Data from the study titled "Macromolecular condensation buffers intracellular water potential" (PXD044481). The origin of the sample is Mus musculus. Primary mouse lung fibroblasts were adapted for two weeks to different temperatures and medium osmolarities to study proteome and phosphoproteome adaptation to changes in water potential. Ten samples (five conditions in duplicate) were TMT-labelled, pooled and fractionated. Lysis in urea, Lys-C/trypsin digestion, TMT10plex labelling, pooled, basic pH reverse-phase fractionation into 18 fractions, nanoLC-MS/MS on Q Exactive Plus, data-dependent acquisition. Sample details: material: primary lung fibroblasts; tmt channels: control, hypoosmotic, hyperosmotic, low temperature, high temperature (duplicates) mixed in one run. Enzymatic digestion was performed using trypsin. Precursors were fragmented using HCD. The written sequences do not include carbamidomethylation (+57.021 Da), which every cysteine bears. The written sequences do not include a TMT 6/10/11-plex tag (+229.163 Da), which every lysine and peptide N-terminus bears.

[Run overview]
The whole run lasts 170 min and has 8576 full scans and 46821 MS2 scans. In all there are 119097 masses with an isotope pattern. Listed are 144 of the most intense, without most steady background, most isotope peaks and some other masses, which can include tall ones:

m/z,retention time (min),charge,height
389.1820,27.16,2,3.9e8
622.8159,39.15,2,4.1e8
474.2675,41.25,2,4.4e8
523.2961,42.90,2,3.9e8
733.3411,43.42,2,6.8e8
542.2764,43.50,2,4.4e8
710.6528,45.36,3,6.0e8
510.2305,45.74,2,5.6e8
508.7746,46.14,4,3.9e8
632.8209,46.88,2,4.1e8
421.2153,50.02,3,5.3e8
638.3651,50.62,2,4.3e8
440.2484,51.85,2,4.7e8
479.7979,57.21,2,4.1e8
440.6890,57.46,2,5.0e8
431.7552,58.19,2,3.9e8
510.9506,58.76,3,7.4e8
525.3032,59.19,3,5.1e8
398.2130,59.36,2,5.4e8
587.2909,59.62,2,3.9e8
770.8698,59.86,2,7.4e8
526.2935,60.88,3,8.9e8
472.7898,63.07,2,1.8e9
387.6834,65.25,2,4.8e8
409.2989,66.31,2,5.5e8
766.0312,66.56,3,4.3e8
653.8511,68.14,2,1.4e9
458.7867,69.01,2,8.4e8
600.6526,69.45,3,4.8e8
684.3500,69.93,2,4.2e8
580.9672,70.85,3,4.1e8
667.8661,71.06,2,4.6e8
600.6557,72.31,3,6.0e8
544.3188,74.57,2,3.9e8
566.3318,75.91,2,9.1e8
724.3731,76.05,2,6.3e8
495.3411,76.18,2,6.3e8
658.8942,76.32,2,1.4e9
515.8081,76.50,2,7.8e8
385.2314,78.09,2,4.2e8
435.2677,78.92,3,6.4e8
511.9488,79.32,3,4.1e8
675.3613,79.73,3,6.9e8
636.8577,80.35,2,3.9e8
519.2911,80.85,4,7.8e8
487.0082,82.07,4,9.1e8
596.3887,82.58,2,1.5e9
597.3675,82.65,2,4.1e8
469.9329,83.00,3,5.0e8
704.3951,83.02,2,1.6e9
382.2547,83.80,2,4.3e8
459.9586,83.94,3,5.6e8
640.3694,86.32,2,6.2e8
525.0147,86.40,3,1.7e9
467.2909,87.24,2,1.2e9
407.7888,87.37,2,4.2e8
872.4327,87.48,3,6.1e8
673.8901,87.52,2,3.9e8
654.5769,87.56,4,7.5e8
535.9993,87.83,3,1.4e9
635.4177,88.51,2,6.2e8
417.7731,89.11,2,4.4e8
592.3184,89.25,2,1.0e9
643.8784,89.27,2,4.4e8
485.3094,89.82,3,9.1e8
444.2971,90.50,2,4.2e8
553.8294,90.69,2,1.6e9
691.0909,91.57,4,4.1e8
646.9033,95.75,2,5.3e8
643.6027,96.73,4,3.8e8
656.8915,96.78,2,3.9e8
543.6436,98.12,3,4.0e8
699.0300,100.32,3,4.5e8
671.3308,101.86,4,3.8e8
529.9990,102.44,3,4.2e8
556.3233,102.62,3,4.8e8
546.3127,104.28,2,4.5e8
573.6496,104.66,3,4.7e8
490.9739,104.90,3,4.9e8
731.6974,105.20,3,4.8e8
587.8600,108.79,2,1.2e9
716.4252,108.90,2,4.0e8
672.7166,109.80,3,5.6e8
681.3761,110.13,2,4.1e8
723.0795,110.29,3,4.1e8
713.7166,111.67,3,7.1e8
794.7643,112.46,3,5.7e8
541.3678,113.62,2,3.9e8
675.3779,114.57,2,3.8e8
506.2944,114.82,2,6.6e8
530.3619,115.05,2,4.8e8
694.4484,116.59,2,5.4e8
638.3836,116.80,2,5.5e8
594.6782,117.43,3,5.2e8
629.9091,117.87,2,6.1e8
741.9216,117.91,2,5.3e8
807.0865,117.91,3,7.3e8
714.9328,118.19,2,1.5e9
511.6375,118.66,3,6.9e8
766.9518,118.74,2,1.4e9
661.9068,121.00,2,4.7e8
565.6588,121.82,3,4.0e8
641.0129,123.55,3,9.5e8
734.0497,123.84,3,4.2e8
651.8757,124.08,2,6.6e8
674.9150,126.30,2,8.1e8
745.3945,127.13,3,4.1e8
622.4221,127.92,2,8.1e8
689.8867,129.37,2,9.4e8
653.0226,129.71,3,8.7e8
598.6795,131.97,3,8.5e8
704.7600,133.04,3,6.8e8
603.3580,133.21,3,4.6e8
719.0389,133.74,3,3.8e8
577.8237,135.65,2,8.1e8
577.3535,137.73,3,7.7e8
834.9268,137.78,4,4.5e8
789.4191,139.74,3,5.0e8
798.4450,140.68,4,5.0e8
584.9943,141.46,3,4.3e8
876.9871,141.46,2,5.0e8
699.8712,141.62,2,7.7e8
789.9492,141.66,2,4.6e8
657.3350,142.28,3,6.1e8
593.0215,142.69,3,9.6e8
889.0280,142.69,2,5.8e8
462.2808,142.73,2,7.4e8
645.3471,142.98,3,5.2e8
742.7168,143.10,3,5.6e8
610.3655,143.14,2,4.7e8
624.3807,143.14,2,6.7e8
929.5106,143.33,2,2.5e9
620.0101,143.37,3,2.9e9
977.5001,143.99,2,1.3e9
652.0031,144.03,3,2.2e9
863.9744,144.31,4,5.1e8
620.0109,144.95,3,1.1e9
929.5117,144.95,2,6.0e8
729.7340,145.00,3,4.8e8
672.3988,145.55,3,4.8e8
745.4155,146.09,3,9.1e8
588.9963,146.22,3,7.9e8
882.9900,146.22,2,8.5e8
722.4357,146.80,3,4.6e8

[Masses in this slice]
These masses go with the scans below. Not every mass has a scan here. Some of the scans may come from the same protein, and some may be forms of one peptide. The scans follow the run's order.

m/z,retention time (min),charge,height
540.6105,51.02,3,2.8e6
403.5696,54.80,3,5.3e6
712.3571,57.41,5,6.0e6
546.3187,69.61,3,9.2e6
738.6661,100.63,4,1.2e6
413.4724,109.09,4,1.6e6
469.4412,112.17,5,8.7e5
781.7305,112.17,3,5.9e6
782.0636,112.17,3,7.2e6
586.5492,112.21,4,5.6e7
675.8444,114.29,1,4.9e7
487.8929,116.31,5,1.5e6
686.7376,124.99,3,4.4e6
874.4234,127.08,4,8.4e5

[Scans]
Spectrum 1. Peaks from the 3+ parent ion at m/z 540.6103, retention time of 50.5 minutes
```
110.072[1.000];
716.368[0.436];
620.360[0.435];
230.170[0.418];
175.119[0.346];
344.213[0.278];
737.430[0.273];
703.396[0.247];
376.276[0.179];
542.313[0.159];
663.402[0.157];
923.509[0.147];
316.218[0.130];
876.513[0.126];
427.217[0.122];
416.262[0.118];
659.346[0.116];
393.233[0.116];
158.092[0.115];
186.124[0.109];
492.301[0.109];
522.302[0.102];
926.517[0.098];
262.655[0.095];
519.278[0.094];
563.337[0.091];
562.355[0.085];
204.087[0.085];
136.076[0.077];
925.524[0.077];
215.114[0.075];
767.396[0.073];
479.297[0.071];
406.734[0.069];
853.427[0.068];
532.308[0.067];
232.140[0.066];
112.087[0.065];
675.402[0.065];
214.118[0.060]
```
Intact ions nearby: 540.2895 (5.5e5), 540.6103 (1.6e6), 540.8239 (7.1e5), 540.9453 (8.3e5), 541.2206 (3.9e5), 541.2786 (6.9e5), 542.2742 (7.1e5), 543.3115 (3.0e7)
Annotated peaks:
y1 +R: 175.119
y2 +G: 232.140
y4 +AL: 416.262
y6 +NE: 659.346
y7 +G: 716.368
y8 +H: 853.427
y8^2+: 427.217
b1 +Y: 393.233
b2 +V: 492.301
b3 +A: 563.337
b4 +G: 620.360
b5 +M[+15.9949]: 767.396
y1-NH3: 158.092
y2-NH3: 215.114
b5-CH4SO: 703.396
parent-CH4SO^3+: 519.278
immonium H: 110.072
immonium R-NH3: 112.087
immonium Y: 136.076
tag ion: 230.170
Peptide call: YVAGM[+15.9949]HGNEALGR (99%)

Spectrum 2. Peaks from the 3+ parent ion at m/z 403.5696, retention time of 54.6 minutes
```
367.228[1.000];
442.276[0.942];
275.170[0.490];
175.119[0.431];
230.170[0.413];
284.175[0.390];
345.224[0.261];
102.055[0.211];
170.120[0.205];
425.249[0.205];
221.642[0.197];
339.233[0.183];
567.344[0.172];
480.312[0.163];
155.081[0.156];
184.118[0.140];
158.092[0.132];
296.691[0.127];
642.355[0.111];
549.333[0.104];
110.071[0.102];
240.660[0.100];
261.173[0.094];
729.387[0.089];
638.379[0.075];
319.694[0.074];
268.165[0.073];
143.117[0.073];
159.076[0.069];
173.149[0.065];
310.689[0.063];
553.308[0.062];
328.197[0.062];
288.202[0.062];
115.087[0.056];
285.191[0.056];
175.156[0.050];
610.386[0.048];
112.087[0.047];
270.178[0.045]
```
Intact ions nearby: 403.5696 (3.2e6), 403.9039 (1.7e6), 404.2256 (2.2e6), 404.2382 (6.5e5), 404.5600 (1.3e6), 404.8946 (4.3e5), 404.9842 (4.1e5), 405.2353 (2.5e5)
Annotated peaks:
y1 +R: 175.119
y2 +L: 288.202
y3 +G: 345.224
y4 +P: 442.276
y4^2+: 221.642
y6 +AE: 642.355
y7 +S: 729.387
b1 +H: 367.228
b1^2+: 184.118
b2 +L: 480.312
b2^2+: 240.660
b3 +S: 567.344
b3^2+: 284.175
b4 +A: 638.379
b4^2+: 319.694
y1-NH3: 158.092
y3-NH3: 328.197
y4-NH3: 425.249
y5-H2O: 553.308
b3-H2O: 549.333
b3-H2O^2+: 275.170
b4-H2O^2+: 310.689
a1: 339.233
a4: 610.386
int(PG): 155.081
int(SA): 159.076
int(PGL): 268.165
immonium E: 102.055
immonium H: 110.071
immonium R-NH3: 112.087
tag ion: 230.170
Peptide call: HLSAEPGLR (99%)

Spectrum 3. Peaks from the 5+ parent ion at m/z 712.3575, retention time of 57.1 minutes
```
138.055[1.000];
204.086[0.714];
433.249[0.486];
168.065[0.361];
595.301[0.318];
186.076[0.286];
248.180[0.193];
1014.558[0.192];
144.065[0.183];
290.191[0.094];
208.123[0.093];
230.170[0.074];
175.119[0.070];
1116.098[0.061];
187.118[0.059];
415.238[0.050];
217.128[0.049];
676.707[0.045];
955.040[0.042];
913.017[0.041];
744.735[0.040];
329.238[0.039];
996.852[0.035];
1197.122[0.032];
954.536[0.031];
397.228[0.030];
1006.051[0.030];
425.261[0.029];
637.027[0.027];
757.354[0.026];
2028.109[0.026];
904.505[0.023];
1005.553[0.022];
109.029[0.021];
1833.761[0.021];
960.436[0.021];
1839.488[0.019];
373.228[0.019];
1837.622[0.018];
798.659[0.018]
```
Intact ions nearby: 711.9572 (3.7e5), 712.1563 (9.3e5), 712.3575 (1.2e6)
Annotated peaks: nothing assigned
Peptide call: no peptide assigned

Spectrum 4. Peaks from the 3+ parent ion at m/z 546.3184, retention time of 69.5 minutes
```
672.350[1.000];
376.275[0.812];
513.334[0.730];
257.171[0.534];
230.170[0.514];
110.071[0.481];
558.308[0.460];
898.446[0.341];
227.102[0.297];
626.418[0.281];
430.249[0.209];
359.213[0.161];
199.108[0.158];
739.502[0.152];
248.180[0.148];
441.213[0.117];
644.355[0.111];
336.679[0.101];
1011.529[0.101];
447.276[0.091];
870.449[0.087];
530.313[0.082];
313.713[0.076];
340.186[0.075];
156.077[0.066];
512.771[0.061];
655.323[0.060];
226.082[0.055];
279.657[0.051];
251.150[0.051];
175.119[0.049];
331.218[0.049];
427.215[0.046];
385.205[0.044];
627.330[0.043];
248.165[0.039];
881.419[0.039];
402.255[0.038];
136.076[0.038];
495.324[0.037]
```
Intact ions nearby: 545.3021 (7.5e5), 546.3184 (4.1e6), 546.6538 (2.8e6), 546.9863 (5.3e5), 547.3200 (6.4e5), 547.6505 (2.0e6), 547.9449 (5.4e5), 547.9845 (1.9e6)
Annotated peaks:
y1 +K: 376.275
y2 +H: 513.334
y2^2+: 257.171
y3 +L: 626.418
y3^2+: 313.713
y4 +L: 739.502
b1 +E: 359.213
b2 +A: 430.249
b3 +Q: 558.308
b4 +N: 672.350
b6 +PE: 898.446
b7 +L: 1011.529
y2-H2O: 495.324
b4-NH3: 655.323
b6-NH3: 881.419
a1: 331.218
a2: 402.255
a3: 530.313
a4: 644.355
a6: 870.449
int(PE-CO): 199.108
int(PE): 227.102
int(LH): 251.150
int(PEL): 340.186
immonium H: 110.071
tag ion: 230.170
Peptide call: EAQNPELLHK (99%)

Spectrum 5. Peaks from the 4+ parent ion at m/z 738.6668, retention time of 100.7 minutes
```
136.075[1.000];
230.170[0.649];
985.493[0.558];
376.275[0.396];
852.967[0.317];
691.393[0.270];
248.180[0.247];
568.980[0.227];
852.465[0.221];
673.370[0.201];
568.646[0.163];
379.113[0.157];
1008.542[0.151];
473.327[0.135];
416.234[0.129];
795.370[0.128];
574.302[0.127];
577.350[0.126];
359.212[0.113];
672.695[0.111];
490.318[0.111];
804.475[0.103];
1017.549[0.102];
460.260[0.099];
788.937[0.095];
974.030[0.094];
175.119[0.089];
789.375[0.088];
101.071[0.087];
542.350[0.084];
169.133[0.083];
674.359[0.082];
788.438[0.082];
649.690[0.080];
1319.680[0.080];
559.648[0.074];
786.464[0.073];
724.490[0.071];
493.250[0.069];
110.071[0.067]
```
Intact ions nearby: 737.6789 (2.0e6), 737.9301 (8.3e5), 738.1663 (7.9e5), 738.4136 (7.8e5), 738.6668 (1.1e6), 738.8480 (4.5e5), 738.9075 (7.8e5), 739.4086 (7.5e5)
Annotated peaks:
y1 +K: 376.275
y2 +N: 490.318
y3 +S: 577.350
y4 +N: 691.393
y5 +L: 804.475
b10^2+: 788.438
b11^2+ +Q: 852.465
b11^3+: 568.646
y5-H2O: 786.464
immonium Q: 101.071
tag ion: 230.170
b11^3+ isotope: 568.980
b10^2+ isotope: 788.937
b11^2+ isotope: 852.967
Peptide call: KTCRPSTQSAQIESLLNSNK as its M+2 isotope (90%)

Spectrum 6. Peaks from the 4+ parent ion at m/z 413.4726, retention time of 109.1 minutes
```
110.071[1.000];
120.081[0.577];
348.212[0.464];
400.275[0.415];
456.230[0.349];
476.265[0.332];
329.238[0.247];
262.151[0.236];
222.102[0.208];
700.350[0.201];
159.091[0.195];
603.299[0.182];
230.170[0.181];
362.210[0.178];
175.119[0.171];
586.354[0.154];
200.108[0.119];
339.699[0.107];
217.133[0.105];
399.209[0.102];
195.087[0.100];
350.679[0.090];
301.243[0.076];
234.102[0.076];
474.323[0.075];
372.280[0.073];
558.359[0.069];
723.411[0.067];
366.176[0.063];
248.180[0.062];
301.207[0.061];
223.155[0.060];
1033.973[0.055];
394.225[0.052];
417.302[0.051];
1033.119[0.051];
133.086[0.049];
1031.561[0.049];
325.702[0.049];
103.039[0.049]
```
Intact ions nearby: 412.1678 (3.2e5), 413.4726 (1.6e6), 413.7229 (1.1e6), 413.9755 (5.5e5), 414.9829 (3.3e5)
Annotated peaks:
y1 +R: 175.119
y2 +S: 262.151
y3 +H: 399.209
y3^2+: 200.108
y4 +G: 456.230
y5 +F: 603.299
y6 +P: 700.350
y6^2+: 350.679
b1 +V: 329.238
b2 +A: 400.275
b3 +W: 586.354
b4 +H: 723.411
b4^2+: 362.210
b6^2+ +ID: 476.265
a1: 301.243
a2: 372.280
a3: 558.359
int(GH): 195.087
int(HID): 366.176
immonium H: 110.071
immonium F: 120.081
immonium W: 159.091
tag ion: 230.170
Peptide call: VAWHIDPFGHSR (99%)

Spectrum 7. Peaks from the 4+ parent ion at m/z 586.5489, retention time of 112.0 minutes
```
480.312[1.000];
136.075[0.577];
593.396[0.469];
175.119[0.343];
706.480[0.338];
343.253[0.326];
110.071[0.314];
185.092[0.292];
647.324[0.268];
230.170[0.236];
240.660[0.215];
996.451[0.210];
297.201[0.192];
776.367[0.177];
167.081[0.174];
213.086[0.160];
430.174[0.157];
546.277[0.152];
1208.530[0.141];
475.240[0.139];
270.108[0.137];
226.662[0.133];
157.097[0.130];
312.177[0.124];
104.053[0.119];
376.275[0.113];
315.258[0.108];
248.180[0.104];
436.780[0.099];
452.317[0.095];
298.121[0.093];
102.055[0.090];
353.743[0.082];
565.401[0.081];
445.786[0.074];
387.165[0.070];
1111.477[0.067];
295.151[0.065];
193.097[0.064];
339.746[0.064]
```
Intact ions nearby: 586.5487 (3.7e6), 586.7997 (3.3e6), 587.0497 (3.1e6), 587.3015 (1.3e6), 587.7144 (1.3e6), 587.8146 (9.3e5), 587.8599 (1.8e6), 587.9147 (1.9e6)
Annotated peaks:
y1 +R: 175.119
y2 +H: 312.177
y3 +Y: 475.240
y4 +A: 546.277
y5 +T: 647.324
y6 +E: 776.367
y8 +GY: 996.451
y9 +D: 1111.477
y10 +P: 1208.530
b1 +I: 343.253
b2 +H: 480.312
b2^2+: 240.660
b3 +L: 593.396
b3^2+: 297.201
b4 +L: 706.480
b4^2+: 353.743
b6^2+ +PS: 445.786
y2-NH3: 295.151
b6-H2O^2+: 436.780
a1: 315.258
a2: 452.317
a3: 565.401
int(PS-CO): 157.097
int(PS-H2O): 167.081
int(PS): 185.092
int(PD): 213.086
int(PDG): 270.108
int(PSMN): 430.174
immonium E: 102.055
immonium M: 104.053
immonium H: 110.071
immonium Y: 136.075
tag ion: 230.170
Peptide call: IHLLPSMNPDGYETAYHR (99%)

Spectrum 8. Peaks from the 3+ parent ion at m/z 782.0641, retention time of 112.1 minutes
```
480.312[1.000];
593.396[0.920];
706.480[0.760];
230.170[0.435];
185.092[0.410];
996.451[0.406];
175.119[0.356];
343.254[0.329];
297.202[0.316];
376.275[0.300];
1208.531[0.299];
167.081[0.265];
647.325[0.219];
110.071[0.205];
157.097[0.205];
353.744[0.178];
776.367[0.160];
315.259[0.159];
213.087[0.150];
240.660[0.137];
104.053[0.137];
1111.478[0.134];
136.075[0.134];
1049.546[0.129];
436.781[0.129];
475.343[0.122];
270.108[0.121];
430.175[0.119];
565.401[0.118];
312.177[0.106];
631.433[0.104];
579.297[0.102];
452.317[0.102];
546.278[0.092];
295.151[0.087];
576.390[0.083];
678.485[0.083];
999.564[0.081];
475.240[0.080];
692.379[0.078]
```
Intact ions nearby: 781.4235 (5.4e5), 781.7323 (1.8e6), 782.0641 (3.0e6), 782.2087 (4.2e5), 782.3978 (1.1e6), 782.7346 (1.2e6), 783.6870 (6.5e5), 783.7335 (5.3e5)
Annotated peaks:
y1 +R: 175.119
y2 +H: 312.177
y3 +Y: 475.240
y4 +A: 546.278
y5 +T: 647.325
y6 +E: 776.367
y8 +GY: 996.451
y9 +D: 1111.478
y10 +P: 1208.531
b1 +I: 343.254
b2 +H: 480.312
b2^2+: 240.660
b3 +L: 593.396
b3^2+: 297.202
b4 +L: 706.480
b4^2+: 353.744
y2-NH3: 295.151
b6-H2O^2+: 436.781
a1: 315.259
a2: 452.317
a3: 565.401
a4: 678.485
int(PS-CO): 157.097
int(PS-H2O): 167.081
int(PS): 185.092
int(PD): 213.087
int(PDG): 270.108
int(PSMN): 430.175
immonium M: 104.053
immonium H: 110.071
immonium Y: 136.075
tag ion: 230.170
Peptide call: IHLLPSMNPDGYETAYHR as its M+1 isotope (99%)

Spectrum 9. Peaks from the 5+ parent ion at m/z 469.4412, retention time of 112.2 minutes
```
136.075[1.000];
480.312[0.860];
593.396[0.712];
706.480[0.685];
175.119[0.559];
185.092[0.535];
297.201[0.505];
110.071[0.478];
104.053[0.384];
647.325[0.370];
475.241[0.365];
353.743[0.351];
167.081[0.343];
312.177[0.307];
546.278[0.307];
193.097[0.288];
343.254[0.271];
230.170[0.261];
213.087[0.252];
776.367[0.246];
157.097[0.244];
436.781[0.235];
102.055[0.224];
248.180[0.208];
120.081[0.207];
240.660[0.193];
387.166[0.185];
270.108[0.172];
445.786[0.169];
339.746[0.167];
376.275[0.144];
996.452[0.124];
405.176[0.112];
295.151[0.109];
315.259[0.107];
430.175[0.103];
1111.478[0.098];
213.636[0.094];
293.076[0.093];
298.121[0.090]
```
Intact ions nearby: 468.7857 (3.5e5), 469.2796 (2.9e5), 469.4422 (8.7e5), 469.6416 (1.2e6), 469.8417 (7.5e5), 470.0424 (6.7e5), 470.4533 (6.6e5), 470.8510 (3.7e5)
The same neutral mass as scan 7, at another charge and at about the same time. Recurring here: that scan's y1, y2, y3, y4, y5, y6, y8 and y9.
Annotated peaks:
y1 +R: 175.119
y2 +H: 312.177
y3 +Y: 475.241
y4 +A: 546.278
y5 +T: 647.325
y6 +E: 776.367
y8 +GY: 996.452
y9 +D: 1111.478
b1 +I: 343.254
b2 +H: 480.312
b2^2+: 240.660
b3 +L: 593.396
b3^2+: 297.201
b4 +L: 706.480
b4^2+: 353.743
b6^2+ +PS: 445.786
y2-NH3: 295.151
b6-H2O^2+: 436.781
a1: 315.259
int(PS-CO): 157.097
int(PS-H2O): 167.081
int(PS): 185.092
int(PD): 213.087
int(PDG): 270.108
int(PSMN): 430.175
immonium E: 102.055
immonium M: 104.053
immonium H: 110.071
immonium Y: 136.075
tag ion: 230.170
Peptide call: IHLLPSMNPDGYETAYHR (99%)

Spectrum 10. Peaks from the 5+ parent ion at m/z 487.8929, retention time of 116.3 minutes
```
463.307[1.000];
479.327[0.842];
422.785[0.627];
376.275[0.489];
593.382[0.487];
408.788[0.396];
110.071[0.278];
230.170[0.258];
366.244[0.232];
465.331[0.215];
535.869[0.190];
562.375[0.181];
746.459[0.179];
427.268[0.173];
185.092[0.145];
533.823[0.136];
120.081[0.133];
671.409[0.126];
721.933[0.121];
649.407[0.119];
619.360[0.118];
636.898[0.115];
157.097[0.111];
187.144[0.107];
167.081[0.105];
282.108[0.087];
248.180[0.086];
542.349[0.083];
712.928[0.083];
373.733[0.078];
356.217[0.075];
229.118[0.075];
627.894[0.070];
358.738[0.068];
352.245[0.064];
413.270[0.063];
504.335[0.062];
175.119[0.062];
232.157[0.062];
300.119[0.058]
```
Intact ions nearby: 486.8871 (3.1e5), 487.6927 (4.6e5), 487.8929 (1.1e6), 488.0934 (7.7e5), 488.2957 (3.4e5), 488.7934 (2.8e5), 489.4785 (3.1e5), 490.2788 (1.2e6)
Annotated peaks:
y1 +K: 376.275
y2 +S: 463.307
y2^2+: 232.157
y3 +V: 562.375
y4 +S: 649.407
y5 +P: 746.459
y5^2+: 373.733
b3^2+ +KGS: 366.244
b4^2+ +L: 422.785
b5^2+ +L: 479.327
b6^2+ +I: 535.869
b7^2+ +D: 593.382
b8^2+ +S: 636.898
b8-H2O^2+: 627.894
b9-H2O^2+: 671.409
b10-H2O^2+: 721.933
int(PS-CO): 157.097
int(PS-H2O): 167.081
int(PS): 185.092
int(ID): 229.118
int(DPS-H2O): 282.108
int(DPS): 300.119
tag ion: 230.170
Peptide call: KGSLLIDSSTIDPSVSK as its M+1 isotope (99%)

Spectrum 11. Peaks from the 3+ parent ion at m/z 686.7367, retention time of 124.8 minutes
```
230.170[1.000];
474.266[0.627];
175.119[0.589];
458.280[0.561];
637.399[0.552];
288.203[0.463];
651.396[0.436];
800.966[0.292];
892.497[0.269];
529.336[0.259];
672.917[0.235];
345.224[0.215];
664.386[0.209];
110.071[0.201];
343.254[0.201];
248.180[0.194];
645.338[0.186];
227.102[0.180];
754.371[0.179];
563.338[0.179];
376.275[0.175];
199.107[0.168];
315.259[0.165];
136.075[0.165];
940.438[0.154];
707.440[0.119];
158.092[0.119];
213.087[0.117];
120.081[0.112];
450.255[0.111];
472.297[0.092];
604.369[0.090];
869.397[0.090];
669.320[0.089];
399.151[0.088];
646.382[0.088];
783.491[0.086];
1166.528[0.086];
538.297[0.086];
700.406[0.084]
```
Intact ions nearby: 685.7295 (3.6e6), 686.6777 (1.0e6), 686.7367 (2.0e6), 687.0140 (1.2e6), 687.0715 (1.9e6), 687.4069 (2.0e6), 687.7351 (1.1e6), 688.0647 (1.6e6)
Annotated peaks:
y1 +R: 175.119
y2 +I: 288.203
y5 +PME: 645.338
y12^2+: 800.966
b1 +L: 343.254
b2 +D: 458.280
b9^2+: 707.440
y1-NH3: 158.092
a1: 315.259
tag ion: 230.170
Peptide call: LDPTSVTLKPMEIR (90%)
Probably mixed in: YGLTLDPEADSEYLSR [z=3] - b2 450.255, y4 538.297, b3 563.338, b4 664.386, y6 754.371, y7 869.397, b6 892.497, y8 940.438, y10 1166.528

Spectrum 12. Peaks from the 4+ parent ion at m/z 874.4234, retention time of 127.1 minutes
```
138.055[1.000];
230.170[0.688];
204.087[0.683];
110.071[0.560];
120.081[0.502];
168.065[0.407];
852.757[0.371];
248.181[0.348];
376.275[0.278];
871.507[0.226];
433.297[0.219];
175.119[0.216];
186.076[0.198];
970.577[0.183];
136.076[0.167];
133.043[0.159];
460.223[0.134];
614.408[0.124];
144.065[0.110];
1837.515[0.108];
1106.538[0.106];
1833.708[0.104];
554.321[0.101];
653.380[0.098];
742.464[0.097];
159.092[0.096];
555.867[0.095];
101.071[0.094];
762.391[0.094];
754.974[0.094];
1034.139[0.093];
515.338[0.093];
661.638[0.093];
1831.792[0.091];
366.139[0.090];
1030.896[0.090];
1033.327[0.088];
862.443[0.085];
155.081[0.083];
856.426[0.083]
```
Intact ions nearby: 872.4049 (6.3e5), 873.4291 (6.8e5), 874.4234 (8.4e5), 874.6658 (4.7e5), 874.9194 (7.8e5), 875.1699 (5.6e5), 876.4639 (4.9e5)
Annotated peaks: nothing assigned
Peptide call: unidentified

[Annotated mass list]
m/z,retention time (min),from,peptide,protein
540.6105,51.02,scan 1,YVAGM[+15.9949]HGNEALGR,Cpxm1
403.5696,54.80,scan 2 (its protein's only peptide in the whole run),HLSAEPGLR,Lmf2 (rests on one peptide)
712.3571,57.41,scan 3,unknown,-
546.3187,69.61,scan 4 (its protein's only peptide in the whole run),EAQNPELLHK,Anln (rests on one peptide)
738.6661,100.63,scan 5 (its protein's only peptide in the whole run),KTCRPSTQSAQIESLLNSNK as its M+2 isotope,Mgat2 (rests on one peptide)
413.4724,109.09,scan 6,VAWHIDPFGHSR,Man2b1
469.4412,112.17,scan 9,IHLLPSMNPDGYETAYHR,Cpxm1
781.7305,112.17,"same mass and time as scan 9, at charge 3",IHLLPSMNPDGYETAYHR,Cpxm1
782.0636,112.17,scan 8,IHLLPSMNPDGYETAYHR as its M+1 isotope,Cpxm1
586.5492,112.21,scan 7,IHLLPSMNPDGYETAYHR,Cpxm1
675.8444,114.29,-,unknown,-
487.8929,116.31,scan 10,KGSLLIDSSTIDPSVSK as its M+1 isotope,Hibadh
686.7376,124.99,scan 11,LDPTSVTLKPMEIR,Man2b1
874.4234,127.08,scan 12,unknown,-

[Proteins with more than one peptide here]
- Scans 1, 7, 8 and 9: 2 peptides of Probable carboxypeptidase X1 (Cpxm1, Q9Z100). These scans cover residues 344-356 and 386-403 of its 722 residues.
- Scans 6 and 11: 2 peptides of Lysosomal alpha-mannosidase (Man2b1, O09159). These scans cover residues 191-202 and 986-999 of its 1013 residues.